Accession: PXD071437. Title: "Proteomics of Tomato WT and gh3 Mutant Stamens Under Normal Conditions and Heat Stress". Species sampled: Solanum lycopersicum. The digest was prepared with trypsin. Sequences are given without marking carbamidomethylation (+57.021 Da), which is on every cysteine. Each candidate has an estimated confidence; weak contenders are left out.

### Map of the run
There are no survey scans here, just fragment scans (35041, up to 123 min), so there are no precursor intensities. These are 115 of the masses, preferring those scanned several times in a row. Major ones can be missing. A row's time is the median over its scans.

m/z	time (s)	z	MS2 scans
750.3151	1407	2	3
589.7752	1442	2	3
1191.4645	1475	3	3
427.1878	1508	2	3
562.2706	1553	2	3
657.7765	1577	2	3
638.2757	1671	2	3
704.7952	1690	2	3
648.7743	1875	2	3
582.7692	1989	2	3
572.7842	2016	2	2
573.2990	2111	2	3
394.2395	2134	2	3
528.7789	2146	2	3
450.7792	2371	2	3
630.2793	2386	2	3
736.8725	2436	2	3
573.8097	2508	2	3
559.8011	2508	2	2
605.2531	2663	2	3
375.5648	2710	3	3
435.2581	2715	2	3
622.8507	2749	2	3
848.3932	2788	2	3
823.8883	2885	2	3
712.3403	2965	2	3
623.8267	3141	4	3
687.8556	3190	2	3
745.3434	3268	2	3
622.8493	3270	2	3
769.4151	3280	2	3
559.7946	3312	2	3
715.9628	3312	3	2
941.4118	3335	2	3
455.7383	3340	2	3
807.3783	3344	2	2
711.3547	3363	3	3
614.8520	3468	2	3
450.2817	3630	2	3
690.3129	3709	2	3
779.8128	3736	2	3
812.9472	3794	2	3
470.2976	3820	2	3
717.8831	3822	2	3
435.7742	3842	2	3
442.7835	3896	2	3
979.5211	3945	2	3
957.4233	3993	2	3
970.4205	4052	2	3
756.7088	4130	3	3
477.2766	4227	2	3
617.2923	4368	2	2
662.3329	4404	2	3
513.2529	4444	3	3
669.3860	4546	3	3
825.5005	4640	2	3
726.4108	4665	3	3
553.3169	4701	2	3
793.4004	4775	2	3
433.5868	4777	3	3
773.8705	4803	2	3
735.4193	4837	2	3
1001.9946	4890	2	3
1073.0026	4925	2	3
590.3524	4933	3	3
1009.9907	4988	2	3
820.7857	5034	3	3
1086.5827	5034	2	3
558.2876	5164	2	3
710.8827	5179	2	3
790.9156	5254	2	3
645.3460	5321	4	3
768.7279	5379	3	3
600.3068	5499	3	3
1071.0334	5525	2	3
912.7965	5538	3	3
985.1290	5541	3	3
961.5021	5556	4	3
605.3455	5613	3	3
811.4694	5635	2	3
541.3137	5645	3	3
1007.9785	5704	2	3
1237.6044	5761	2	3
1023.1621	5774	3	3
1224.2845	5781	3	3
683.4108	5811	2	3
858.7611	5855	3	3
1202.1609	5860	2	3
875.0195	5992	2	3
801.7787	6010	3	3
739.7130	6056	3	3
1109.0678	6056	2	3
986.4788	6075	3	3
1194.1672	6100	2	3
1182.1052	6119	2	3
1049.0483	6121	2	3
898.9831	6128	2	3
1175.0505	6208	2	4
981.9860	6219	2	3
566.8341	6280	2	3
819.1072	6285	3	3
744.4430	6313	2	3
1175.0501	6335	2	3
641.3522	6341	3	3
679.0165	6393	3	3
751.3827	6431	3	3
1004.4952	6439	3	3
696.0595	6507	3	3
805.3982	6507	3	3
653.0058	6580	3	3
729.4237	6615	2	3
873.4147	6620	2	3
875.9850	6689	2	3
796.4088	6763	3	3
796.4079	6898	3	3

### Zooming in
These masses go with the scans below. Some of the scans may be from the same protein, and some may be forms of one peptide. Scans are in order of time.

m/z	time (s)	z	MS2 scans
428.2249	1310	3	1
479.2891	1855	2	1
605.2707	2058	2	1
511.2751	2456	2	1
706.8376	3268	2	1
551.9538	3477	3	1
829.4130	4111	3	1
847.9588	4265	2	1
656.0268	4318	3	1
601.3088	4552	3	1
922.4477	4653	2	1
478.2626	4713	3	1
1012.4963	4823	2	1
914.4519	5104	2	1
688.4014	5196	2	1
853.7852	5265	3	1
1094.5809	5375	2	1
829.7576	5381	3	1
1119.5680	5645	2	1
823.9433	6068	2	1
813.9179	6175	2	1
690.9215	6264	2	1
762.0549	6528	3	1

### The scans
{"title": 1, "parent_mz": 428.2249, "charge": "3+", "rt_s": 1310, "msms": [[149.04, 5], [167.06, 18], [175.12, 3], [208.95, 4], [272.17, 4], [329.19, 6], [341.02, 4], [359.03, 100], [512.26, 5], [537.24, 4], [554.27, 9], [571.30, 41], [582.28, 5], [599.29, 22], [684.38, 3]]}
Fragment assignments: y1 +R = 175.12 | y2 +P = 272.17 | y3 +G = 329.19 | y5 +NQ = 571.30 | y6 +L = 684.38 | b5 = 512.26 | b6 +S = 599.29 | y5-NH3 = 554.27
Matches:
- RPGSNSLNQGPR 0.99

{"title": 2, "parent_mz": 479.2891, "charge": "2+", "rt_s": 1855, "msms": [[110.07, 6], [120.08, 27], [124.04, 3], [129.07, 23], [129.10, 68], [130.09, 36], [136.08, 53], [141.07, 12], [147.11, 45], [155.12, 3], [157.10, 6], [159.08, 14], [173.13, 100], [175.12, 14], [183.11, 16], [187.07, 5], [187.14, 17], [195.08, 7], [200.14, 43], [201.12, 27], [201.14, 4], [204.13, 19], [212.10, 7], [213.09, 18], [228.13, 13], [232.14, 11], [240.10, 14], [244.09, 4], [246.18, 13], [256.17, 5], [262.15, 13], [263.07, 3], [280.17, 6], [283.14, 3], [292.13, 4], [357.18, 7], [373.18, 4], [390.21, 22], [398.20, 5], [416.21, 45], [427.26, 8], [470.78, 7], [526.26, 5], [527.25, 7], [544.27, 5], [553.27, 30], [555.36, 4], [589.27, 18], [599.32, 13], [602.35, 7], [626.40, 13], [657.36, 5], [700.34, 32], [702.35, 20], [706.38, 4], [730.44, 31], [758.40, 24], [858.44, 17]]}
Fragment assignments: y1 +K = 147.11 | y2 +V = 246.18 | y5 +NEI = 602.35 | y6 +K = 730.44 | b2 +NL = 228.13 | b5 +KNE = 599.32 | y1-H2O = 129.10 | y1-NH3 = 130.09 | a2 = 200.14 | p-NH3^2+ = 470.78 | int NEI = 357.18
Matches:
- NLKNEIVK 0.98

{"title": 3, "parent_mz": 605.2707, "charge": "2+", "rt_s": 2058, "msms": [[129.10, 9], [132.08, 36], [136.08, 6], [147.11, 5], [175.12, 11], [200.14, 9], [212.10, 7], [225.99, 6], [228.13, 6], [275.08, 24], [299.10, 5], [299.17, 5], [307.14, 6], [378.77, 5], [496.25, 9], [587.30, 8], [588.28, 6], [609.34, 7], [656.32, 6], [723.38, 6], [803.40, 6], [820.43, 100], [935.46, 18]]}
Fragment assignments: none made
Matches: not identified

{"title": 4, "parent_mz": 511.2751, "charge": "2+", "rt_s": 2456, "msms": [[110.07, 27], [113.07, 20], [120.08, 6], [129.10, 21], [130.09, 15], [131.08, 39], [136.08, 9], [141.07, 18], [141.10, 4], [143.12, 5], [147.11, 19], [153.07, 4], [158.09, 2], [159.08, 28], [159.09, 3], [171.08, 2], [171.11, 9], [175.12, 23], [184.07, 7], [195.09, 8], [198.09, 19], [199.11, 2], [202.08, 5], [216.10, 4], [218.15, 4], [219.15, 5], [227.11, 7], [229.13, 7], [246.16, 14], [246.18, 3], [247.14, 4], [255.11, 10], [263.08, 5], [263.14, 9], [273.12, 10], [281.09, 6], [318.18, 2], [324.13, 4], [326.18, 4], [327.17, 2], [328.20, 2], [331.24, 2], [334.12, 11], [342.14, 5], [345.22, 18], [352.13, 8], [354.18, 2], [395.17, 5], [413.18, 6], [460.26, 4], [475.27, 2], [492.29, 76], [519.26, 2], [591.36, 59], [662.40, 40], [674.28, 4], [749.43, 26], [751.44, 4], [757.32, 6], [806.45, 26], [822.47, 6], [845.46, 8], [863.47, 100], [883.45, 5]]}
Fragment assignments: y1 +R = 175.12 | y2 +A = 246.16 | y3 +V = 345.22 | y4 +F = 492.29 | y5 +V = 591.36 | y6 +A = 662.40 | y7 +S = 749.43 | y8 +G = 806.45 | y9 +G = 863.47 | b2 +GT = 159.08 | b3 +G = 216.10 | b4 +G = 273.12 | y1-NH3 = 158.09 | y2-NH3 = 229.13 | y3-NH3 = 328.20 | y4-NH3 = 475.27 | y9-H2O = 845.46 | b2-H2O = 141.07 | b3-H2O = 198.09 | b4-H2O = 255.11 | b5-H2O = 342.14 | b6-H2O = 413.18 | a2 = 131.08 | int AV-CO = 143.12 | int AV = 171.11 | int GGS-H2O = 184.07 | int GGS = 202.08 | int VF-CO = 219.15 | int VF = 247.14 | int AVF = 318.18 | imm. F = 120.08
Matches:
- GTGGSAVFVAR 0.99

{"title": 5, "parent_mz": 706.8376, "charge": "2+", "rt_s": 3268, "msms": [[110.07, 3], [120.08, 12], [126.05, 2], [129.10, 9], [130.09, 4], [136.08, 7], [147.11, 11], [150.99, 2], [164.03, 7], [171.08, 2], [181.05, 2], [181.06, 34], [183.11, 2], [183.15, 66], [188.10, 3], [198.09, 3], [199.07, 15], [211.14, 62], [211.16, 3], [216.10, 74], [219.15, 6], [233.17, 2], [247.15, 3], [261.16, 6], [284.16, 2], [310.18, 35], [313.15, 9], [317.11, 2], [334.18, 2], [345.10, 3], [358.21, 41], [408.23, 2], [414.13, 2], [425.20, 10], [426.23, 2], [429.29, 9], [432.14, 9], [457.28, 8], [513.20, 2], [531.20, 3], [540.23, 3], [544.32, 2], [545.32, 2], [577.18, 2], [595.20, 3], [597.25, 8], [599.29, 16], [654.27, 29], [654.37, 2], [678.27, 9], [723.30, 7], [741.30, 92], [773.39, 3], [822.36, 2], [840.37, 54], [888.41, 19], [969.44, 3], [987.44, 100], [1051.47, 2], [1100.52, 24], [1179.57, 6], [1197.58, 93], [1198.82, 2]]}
Fragment assignments: y1 +K = 147.11 | y2 +Y = 310.18 | y3 +D = 425.20 | y4 +D = 540.23 | y5 +G = 597.25 | y6 +G = 654.27 | y7 +S = 741.30 | y8 +V = 840.37 | y9 +F = 987.44 | y10 +L = 1100.52 | y11 +P = 1197.58 | y11^2+ = 599.29 | b2 +SQ = 216.10 | b3 +P = 313.15 | b4 +L = 426.23 | y1-H2O = 129.10 | y1-NH3 = 130.09 | y7-H2O = 723.30 | y8-H2O = 822.36 | y9-H2O = 969.44 | y11-H2O = 1179.57 | b2-H2O = 198.09 | b2-NH3 = 199.07 | b4-H2O = 408.23 | b6-H2O = 654.37 | a2 = 188.10 | int PL-CO = 183.15 | int PL = 211.14 | int FV-CO = 219.15 | int LF-CO = 233.17 | int FV = 247.15 | int LF = 261.16 | int SGGD = 317.11 | int FVS = 334.18 | int GGDD = 345.10 | int PLF = 358.21 | int PLFV = 457.28 | int PLFVS = 544.32 | imm. F = 120.08 | imm. Y = 136.08
Matches:
- SQPLFVSGGDDYK 0.99

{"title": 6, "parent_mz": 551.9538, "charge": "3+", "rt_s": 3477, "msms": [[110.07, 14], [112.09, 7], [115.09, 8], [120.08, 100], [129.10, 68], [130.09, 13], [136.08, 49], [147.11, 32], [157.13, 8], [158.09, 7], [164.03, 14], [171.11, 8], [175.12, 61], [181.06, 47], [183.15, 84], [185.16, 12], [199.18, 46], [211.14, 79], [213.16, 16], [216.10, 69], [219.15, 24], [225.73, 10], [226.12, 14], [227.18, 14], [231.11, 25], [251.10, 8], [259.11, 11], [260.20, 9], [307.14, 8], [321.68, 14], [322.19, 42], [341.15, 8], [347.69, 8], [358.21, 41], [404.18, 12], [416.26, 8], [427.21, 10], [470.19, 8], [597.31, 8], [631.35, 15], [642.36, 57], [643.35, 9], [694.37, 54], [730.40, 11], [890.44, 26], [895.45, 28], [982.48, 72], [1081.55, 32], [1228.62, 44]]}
Against scan 5, the neutral mass is about 241.18 Da heavier. The peaks in common include that scan's b2 and y1. Moved by the same mass: scan 5's y6 to 895.45 (y8 here), y7 to 982.48 (y9 here), y8 to 1081.55 (y10 here), y9 to 1228.62 (y11 here).
Fragment assignments: y1 +K = 147.11 | y2 +I = 260.20 | y8 = 895.45 | y9 +S = 982.48 | y10 +V = 1081.55 | y11 +F = 1228.62 | b2 +SQ = 216.10 | y1-H2O = 129.10 | y1-NH3 = 130.09 | int PLF = 358.21 | imm. F = 120.08 | imm. Y = 136.08
Matches:
- SQPLFVSGGDDYKIK 0.99

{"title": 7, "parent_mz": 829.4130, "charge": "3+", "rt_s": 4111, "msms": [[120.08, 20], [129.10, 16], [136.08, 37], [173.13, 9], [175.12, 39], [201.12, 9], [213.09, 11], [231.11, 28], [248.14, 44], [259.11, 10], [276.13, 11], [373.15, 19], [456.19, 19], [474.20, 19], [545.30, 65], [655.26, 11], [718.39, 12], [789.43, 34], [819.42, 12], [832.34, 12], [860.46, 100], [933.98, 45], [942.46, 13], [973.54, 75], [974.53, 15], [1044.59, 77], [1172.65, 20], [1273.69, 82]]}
Fragment assignments: none made
Matches: unidentified

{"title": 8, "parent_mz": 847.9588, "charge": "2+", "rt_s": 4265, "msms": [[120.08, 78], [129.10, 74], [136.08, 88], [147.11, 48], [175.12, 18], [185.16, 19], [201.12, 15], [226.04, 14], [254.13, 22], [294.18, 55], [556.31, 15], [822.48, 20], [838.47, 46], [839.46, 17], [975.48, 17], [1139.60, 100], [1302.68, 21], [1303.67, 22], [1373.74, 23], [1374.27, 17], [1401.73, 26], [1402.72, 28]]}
Fragment assignments: y1 +K = 147.11 | y2 +F = 294.18 | y4 +YV = 556.31 | b7 = 822.48 | b10 +STE = 1139.60 | b12 +YV = 1401.73 | y1-H2O = 129.10 | b2-NH3 = 254.13 | a12 = 1373.74 | imm. F = 120.08 | imm. Y = 136.08
Matches:
- NRPIIIDSTEYVFK 0.90

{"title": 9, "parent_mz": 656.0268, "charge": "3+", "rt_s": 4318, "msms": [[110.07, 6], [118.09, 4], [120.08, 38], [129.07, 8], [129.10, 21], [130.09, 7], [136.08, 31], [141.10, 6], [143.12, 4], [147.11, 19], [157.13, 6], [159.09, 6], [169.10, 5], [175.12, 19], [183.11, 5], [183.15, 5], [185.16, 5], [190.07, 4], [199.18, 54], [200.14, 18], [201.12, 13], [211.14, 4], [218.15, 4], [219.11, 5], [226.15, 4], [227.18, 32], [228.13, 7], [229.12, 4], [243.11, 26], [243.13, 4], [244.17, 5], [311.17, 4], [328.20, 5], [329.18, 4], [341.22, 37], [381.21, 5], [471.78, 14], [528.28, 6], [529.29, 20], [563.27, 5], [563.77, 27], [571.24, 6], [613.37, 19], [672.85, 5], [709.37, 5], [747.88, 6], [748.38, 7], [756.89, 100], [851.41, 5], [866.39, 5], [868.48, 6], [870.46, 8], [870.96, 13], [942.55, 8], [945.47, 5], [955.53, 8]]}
Fragment assignments: y1 +R = 175.12 | y9 = 942.55 | y9^2+ = 471.78 | y10^2+ +D = 529.29 | y13^2+ +TAD = 672.85 | y15^2+ +PA = 756.89 | y17^2+ +NI = 870.46 | b2 +LL = 227.18 | b3 +N = 341.22 | y15-H2O^2+ = 747.88 | y15-NH3^2+ = 748.38 | a2 = 199.18 | int GA = 129.07 | int PA-CO = 141.10 | int PA = 169.10 | int IP-CO = 183.15 | int LN-CO = 200.14 | int IP = 211.14 | int LN = 228.13 | int PATADD = 571.24 | y17^2+ isotope = 870.96
Matches:
- LLNIPATADDGEALGAIRR 0.90

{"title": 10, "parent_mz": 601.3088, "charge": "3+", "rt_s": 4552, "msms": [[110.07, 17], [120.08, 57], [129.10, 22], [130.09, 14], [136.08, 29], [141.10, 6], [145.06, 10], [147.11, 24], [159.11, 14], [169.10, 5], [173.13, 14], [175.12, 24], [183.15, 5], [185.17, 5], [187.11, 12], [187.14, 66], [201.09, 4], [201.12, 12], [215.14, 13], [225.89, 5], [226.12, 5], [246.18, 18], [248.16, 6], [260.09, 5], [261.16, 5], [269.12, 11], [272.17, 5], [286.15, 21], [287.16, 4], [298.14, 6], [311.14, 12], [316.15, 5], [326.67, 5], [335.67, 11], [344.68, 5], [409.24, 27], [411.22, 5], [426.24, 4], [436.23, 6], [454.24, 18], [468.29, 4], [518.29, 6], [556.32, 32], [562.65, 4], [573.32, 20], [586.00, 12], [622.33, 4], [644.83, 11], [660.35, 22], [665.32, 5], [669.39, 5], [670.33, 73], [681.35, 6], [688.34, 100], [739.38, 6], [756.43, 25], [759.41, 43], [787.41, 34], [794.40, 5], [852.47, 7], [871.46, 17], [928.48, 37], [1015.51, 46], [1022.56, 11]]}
Fragment assignments: y1 +K = 147.11 | y2 +V = 246.18 | y3 +Y = 409.24 | y4 +F = 556.32 | y5 +L = 669.39 | y6 +S = 756.43 | y7 +D = 871.46 | y7^2+ = 436.23 | y8 +G = 928.48 | y9 +S = 1015.51 | b2 +ER = 286.15 | b4 +PA = 454.24 | b6 +FS = 688.34 | b6^2+ = 344.68 | b7 +V = 787.41 | y1-H2O = 129.10 | y1-NH3 = 130.09 | b2-NH3 = 269.12 | b6-H2O = 670.33 | b6-H2O^2+ = 335.67 | a6 = 660.35 | a7 = 759.41 | int PA-CO = 141.10 | int SG = 145.06 | int SV-CO = 159.11 | int PA = 169.10 | int SL-CO = 173.13 | int SV = 187.11 | int SL = 201.12 | int SGD = 260.09 | int LF = 261.16 | int DSL-H2O = 298.14 | int FY = 311.14 | int DSL = 316.15 | imm. F = 120.08 | imm. Y = 136.08
Matches:
- ERPAFSVSGDSLFYVK 0.99

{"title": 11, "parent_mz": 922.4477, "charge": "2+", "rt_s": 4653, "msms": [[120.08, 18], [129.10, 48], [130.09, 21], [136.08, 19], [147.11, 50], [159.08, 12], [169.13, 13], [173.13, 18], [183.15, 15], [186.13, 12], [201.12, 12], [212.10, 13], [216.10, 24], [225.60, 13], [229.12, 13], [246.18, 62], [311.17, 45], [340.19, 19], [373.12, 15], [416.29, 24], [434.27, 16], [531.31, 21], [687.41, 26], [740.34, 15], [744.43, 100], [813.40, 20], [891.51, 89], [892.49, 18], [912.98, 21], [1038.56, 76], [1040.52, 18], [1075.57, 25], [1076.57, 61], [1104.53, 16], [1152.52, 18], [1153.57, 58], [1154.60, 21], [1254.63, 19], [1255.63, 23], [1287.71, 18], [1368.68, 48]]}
Fragment assignments: y1 +K = 147.11 | y2 +V = 246.18 | y4 +AV = 416.29 | y5 +D = 531.31 | y7 +GV = 687.41 | y8 +G = 744.43 | y9 +F = 891.51 | y10 +F = 1038.56 | y11 +D = 1153.57 | y12 +T = 1254.63 | y13 +N = 1368.68 | b2 +LS = 201.12 | y1-H2O = 129.10 | y1-NH3 = 130.09 | y15-H2O^2+ = 813.40 | b3-H2O = 311.17 | a2 = 173.13 | int SQ = 216.10 | imm. F = 120.08 | y12 isotope = 1255.63
Matches:
- LSQM(+15.99)NTDFFGGVDAVVK 0.99

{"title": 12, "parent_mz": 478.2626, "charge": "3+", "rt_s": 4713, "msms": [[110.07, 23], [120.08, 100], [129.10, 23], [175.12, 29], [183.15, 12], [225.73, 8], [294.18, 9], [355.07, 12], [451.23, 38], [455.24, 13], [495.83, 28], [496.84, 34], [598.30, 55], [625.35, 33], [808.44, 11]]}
Fragment assignments: y1 +R = 175.12 | y3 +FE = 451.23 | y4 +F = 598.30 | y6 +PI = 808.44 | b4 = 455.24 | b6 +VA = 625.35 | imm. H = 110.07 | imm. F = 120.08
Matches:
- VFAHVAPIFFER 0.90

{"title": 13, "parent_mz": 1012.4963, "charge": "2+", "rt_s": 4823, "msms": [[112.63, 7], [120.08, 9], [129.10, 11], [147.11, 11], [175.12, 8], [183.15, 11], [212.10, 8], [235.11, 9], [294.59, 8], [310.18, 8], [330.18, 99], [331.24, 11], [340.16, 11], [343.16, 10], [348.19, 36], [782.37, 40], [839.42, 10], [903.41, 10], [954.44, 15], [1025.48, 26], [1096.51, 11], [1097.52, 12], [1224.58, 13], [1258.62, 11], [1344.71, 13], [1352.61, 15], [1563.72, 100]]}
Fragment assignments: y1 +K = 147.11 | y2 +Y = 310.18 | y7 = 839.42 | y8 +D = 954.44 | y9 +A = 1025.48 | y10 +A = 1096.51 | y11 +Q = 1224.58 | y14 +PNQ = 1563.72 | y14^2+ = 782.37 | b2 +FS = 235.11 | b3 +L = 348.19 | y1-H2O = 129.10 | b3-H2O = 330.18 | int PN = 212.10 | int PNQ = 340.16 | imm. F = 120.08 | y10 isotope = 1097.52
Matches:
- FSLLPNQQAADEELSAYK 0.90

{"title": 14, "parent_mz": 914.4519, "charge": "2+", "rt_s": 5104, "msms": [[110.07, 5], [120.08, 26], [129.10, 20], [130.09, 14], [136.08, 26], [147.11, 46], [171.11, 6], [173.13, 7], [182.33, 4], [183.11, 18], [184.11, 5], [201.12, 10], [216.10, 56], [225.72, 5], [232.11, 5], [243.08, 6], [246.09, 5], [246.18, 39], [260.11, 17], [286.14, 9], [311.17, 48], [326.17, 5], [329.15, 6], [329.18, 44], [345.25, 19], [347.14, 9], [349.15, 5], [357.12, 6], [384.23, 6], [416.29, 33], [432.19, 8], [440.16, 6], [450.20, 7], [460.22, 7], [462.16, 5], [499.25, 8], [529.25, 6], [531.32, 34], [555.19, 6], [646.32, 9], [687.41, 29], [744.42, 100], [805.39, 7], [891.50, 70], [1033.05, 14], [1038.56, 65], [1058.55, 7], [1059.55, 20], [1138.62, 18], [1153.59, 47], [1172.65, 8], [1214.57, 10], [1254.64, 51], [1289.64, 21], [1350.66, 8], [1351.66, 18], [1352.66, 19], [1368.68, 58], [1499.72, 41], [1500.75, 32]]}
Compared with scan 11, this peptide measures about 15.99 Da lighter. Recurring here: that scan's y5, y7, y8, y9, y10, y11, y12 and y13.
Fragment assignments: y1 +K = 147.11 | y2 +V = 246.18 | y3 +V = 345.25 | y4 +A = 416.29 | y5 +D = 531.32 | y7 +GV = 687.41 | y8 +G = 744.42 | y9 +F = 891.50 | y10 +F = 1038.56 | y11 +D = 1153.59 | y12 +T = 1254.64 | y13 +N = 1368.68 | y14 +M = 1499.72 | b2 +LS = 201.12 | b3 +Q = 329.18 | b4 +M = 460.22 | y1-H2O = 129.10 | y1-NH3 = 130.09 | y13-H2O = 1350.66 | y13-NH3 = 1351.66 | y15-H2O^2+ = 805.39 | b2-H2O = 183.11 | b3-H2O = 311.17 | a2 = 173.13 | int AV = 171.11 | int SQ = 216.10 | int QM-CO = 232.11 | int MN = 246.09 | int QM = 260.11 | int VDA = 286.14 | int GGVD = 329.15 | int SQM = 347.14 | int MNTD = 462.16 | imm. F = 120.08 | y13-NH3 isotope = 1352.66
Matches:
- LSQMNTDFFGGVDAVVK 0.99

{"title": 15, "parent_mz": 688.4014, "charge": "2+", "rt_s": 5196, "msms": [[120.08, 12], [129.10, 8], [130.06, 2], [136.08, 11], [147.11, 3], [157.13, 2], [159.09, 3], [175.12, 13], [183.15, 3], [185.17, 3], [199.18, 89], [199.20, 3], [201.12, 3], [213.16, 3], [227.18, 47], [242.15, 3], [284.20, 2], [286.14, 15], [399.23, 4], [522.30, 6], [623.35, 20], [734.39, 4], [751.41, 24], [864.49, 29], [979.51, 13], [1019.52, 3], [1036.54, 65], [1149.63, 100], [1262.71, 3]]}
Fragment assignments: y1 +R = 175.12 | y4 +SFI = 522.30 | y5 +T = 623.35 | y6 +Q = 751.41 | y7 +L = 864.49 | y8 +D = 979.51 | y9 +G = 1036.54 | y10 +L = 1149.63 | y11 +I = 1262.71 | b2 +II = 227.18 | y6-NH3 = 734.39 | y9-NH3 = 1019.52 | a2 = 199.18 | int LQ = 242.15 | int ILG = 284.20 | int LGD = 286.14 | int ILGD = 399.23 | imm. F = 120.08
Matches:
- IILGDLQTSFIR 0.99

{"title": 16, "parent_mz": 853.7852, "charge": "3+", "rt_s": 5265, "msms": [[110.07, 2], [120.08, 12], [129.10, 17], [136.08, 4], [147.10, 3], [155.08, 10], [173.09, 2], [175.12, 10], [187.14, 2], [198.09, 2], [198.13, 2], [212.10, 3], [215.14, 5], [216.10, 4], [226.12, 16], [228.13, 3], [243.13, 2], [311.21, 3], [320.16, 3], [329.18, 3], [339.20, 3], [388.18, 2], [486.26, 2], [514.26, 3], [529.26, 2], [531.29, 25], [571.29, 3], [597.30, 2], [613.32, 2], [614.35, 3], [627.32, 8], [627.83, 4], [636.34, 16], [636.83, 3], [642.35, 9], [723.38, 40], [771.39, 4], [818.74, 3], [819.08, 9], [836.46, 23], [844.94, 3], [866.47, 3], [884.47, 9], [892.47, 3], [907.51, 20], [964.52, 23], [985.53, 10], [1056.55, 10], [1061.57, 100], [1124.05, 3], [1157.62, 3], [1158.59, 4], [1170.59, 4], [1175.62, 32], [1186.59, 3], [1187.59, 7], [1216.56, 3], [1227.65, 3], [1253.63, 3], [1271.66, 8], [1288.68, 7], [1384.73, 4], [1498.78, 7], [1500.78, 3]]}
Fragment assignments: none made
Matches: none found

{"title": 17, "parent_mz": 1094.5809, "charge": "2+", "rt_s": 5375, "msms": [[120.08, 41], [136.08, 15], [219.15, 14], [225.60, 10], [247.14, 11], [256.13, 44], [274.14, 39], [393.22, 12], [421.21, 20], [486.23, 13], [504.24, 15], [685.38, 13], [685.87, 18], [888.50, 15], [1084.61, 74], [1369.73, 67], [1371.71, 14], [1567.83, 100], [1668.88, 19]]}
Fragment assignments: y7 = 888.50 | y9 +PV = 1084.61 | y12 +PGM = 1369.73 | y14 +PT = 1567.83 | y15 +T = 1668.88 | b3 +SSV = 274.14 | b4 +F = 421.21 | b3-H2O = 256.13 | a4 = 393.22 | int VF-CO = 219.15 | int VF = 247.14 | imm. F = 120.08
Matches:
- SSVFVTPTPGMPVSQIWVQK 0.90

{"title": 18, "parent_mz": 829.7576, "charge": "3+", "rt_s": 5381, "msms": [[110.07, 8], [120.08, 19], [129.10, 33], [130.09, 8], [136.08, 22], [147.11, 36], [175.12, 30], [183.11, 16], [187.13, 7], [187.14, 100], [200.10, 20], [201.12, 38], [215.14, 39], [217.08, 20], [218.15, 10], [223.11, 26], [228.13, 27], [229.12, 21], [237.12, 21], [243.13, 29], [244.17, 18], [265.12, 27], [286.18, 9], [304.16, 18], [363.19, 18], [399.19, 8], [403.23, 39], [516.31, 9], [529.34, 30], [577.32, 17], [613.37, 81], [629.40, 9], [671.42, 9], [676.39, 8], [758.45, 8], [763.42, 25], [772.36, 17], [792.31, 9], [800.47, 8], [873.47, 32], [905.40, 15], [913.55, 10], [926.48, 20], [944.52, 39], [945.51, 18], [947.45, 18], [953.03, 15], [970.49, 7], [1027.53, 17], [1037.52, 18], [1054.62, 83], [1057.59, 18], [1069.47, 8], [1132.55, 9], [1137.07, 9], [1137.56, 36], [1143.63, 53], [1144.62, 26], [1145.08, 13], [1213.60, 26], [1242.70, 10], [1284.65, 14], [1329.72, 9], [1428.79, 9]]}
Fragment assignments: none made
Matches: no peptide assigned
Part of the spectrum fits: ISMSEEDLLNAAGETYSVTLSEK (3+), giving y1 = 147.11 | b2 = 201.12 | y3 = 363.19 | y5 = 577.32 | y6 = 676.39 | y7 = 763.42 | b7 = 792.31 | b8 = 905.40 | y8 = 926.48 | y9 = 1027.53

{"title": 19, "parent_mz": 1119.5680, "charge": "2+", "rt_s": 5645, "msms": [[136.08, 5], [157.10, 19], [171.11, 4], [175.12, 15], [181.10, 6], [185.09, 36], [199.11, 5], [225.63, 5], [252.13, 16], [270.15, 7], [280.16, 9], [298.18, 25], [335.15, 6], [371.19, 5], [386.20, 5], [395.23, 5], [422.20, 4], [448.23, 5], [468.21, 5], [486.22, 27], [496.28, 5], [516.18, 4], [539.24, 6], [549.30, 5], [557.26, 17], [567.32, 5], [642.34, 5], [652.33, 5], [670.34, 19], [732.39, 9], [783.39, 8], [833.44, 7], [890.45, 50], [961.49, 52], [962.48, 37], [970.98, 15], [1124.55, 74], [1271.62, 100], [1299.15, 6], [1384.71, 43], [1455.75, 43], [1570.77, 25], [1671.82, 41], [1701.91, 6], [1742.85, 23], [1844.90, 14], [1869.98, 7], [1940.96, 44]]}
Fragment assignments: y1 +R = 175.12 | y2 +C = 335.15 | y3 +L = 448.23 | y6 +GNL = 732.39 | y7 +T = 833.44 | y8 +G = 890.45 | y9 +A = 961.49 | y10 +Y = 1124.55 | y11 +F = 1271.62 | y12 +I = 1384.71 | y13 +A = 1455.75 | y14 +D = 1570.77 | y15 +T = 1671.82 | y16 +A = 1742.85 | y18 +PT = 1940.96 | y18^2+ = 970.98 | b2 +SP = 185.09 | b3 +L = 298.18 | b4 +P = 395.23 | b5 +T = 496.28 | b6 +A = 567.32 | b8 +TD = 783.39 | y18-NH3^2+ = 962.48 | b3-H2O = 280.16 | b6-H2O = 549.30 | a2 = 157.10 | int PT-CO = 171.11 | int PT-H2O = 181.10 | int PT = 199.11 | int PTA-H2O = 252.13 | int PTA = 270.15 | int PTAT = 371.19 | int TGNL = 386.20 | int PTATD = 486.22 | int PTATDA = 557.26 | imm. Y = 136.08
Matches:
- SPLPTATDAIFYAGTGNLLCR 0.99

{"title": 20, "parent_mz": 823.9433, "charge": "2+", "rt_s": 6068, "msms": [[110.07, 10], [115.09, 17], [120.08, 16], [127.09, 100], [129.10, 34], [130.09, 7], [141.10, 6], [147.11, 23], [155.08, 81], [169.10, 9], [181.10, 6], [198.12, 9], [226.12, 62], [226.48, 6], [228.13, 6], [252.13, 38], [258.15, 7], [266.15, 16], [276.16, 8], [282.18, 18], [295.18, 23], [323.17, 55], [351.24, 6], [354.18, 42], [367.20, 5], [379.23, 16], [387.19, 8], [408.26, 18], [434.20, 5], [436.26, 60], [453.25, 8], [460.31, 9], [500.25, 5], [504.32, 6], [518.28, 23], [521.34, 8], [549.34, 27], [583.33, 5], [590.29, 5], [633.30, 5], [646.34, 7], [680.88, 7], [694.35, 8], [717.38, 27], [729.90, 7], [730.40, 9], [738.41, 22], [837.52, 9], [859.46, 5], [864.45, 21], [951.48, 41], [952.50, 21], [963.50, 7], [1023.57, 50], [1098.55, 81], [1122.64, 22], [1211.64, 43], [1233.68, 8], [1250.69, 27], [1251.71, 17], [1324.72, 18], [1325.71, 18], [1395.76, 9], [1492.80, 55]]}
Fragment assignments: y1 +K = 147.11 | y2 +E = 276.16 | y4 +LE = 518.28 | y5 +Q = 646.34 | y6 +A = 717.38 | y7 +F = 864.45 | y8 +S = 951.48 | y9 +F = 1098.55 | y10 +I = 1211.64 | y11 +L = 1324.72 | y12 +A = 1395.76 | y13 +P = 1492.80 | b2 +GP = 155.08 | b3 +P = 252.13 | b4 +A = 323.17 | b5 +L = 436.26 | b6 +I = 549.34 | y1-H2O = 129.10 | y1-NH3 = 130.09 | y2-H2O = 258.15 | y3-H2O = 387.19 | a2 = 127.09 | a4 = 295.18 | a5 = 408.26 | a6 = 521.34 | int PA-CO = 141.10 | int PA = 169.10 | int PPA = 266.15 | int PAL = 282.18 | int PPAL = 379.23 | int SFAQ = 434.20 | imm. F = 120.08
Matches:
- GPPALIFSFAQLEEK 0.99

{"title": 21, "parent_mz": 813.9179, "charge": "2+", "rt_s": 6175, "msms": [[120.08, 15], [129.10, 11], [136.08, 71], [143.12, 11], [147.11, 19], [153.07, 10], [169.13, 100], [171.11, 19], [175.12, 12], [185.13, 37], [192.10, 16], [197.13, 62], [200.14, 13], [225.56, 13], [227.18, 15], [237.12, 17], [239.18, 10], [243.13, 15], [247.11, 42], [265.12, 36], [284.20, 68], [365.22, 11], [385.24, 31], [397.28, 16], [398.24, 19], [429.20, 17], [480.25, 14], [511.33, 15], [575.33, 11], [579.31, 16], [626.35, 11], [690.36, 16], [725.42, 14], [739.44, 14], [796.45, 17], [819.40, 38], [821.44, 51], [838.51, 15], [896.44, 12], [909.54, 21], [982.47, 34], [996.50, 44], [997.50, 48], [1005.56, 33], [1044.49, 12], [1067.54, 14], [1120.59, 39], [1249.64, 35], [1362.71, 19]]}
Fragment assignments: y1 +K = 147.11 | y3 +FA = 365.22 | y4 +D = 480.25 | y5 +V = 579.31 | y7 +EI = 821.44 | y9 +AI = 1005.56 | y10 +D = 1120.59 | y11 +E = 1249.64 | y12 +L = 1362.71 | b2 +YT = 265.12 | y1-H2O = 129.10 | y2-H2O = 200.14 | b2-H2O = 247.11 | a2 = 237.12 | int LEDA = 429.20 | imm. F = 120.08 | imm. Y = 136.08
Matches:
- YTLEDAIEIVDFAK 0.99
Apparently also in the isolation window: IAVNILDVAVSM(+15.99)PVIG (2+), giving b2 = 185.13 | b3 = 284.20 | y4 = 385.24 | b4 = 398.24 | b5 = 511.33 | b7 = 739.44 | b8 = 838.51 | b9 = 909.54

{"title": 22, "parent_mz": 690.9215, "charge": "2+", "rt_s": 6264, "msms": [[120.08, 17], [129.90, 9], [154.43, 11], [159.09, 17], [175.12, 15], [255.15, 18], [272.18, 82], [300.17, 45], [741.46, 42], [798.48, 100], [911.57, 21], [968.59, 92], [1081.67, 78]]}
Fragment assignments: y1 +R = 175.12 | y7 = 741.46 | y8 +G = 798.48 | y9 +L = 911.57 | y10 +G = 968.59 | y11 +L = 1081.67 | b2 +WL = 300.17 | a2 = 272.18 | imm. W = 159.09
Matches:
- WLLGLGPSLGIVR 0.85
- WILGLGPSLGIVR 0.05
- WILGLGPSLGLVR 0.05
Leucine and isoleucine cannot be told apart here.

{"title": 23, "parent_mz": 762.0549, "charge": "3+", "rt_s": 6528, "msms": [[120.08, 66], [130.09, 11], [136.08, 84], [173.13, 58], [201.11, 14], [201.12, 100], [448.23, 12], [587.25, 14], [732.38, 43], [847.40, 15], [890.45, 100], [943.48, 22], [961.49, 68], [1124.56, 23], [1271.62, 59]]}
Fragment assignments: y3 +LCR = 448.23 | y6 +GNL = 732.38 | y8 +GT = 890.45 | y9 +A = 961.49 | y10 +Y = 1124.56 | y11 +F = 1271.62 | b2 +SL = 201.12 | y9-H2O = 943.48 | a2 = 173.13 | int PMATDA = 587.25 | imm. F = 120.08 | imm. Y = 136.08
Matches:
- SLLPMATDAIFYAGTGNLLCR 0.90

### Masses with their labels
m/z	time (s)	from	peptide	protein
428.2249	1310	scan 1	RPGSNSLNQGPR	Coatomer subunit alpha (K4BVH7)
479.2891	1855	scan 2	NLKNEIVK	Coatomer subunit alpha (K4BVH7)
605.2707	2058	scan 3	unknown	-
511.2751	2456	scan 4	GTGGSAVFVAR	Coatomer subunit alpha (K4BVH7)
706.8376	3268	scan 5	SQPLFVSGGDDYK	Coatomer subunit alpha (K4BVH7)
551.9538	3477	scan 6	SQPLFVSGGDDYKIK	Coatomer subunit alpha (K4BVH7)
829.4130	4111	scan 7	unknown	-
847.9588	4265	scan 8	NRPIIIDSTEYVFK	a variant or close relative of Coatomer subunit alpha (K4BVH7)
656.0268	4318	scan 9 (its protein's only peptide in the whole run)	LLNIPATADDGEALGAIRR	hydroxyacylglutathione hydrolase (A0A3Q7HP70) (rests on one peptide)
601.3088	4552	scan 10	ERPAFSVSGDSLFYVK	Coatomer subunit alpha (K4BVH7)
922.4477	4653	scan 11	LSQM(+15.99)NTDFFGGVDAVVK	Coatomer subunit alpha (K4BVH7)
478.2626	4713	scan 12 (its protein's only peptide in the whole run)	VFAHVAPIFFER	Uncharacterized protein (A0A3Q7JYU2) (rests on one peptide)
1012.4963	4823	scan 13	FSLLPNQQAADEELSAYK	Potassium transporter (A0A3Q7JU30)
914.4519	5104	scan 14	LSQMNTDFFGGVDAVVK	Coatomer subunit alpha (K4BVH7)
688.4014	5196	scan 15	IILGDLQTSFIR	a variant or close relative of Coatomer subunit alpha (K4BVH7)
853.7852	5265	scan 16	unknown	-
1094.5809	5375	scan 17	SSVFVTPTPGMPVSQIWVQK	a variant or close relative of Coatomer subunit alpha (K4BVH7)
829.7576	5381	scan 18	unknown	-
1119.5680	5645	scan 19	SPLPTATDAIFYAGTGNLLCR	Coatomer subunit alpha (K4BVH7)
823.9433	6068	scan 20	GPPALIFSFAQLEEK	a variant or close relative of Coatomer subunit alpha (K4BVH7)
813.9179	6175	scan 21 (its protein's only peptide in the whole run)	YTLEDAIEIVDFAK	Beta-hexosaminidase (E6Y3A5) (rests on one peptide)
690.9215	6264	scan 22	WLLGLGPSLGIVR	Potassium transporter (A0A3Q7JU30)
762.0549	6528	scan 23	SLLPMATDAIFYAGTGNLLCR	a variant or close relative of Coatomer subunit alpha (K4BVH7)

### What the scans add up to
- Scans 1, 2, 4, 5, 6, 8, 10, 11, 14, 15, 17, 19, 20 and 23: 13 peptides of Coatomer subunit alpha (LOC101251283, K4BVH7) or of its close relatives.
- Scans 13 and 22: 2 peptides of Potassium transporter (LOC101262083, A0A3Q7JU30). These scans cover residues 132-149 and 536-548 of its 804 residues.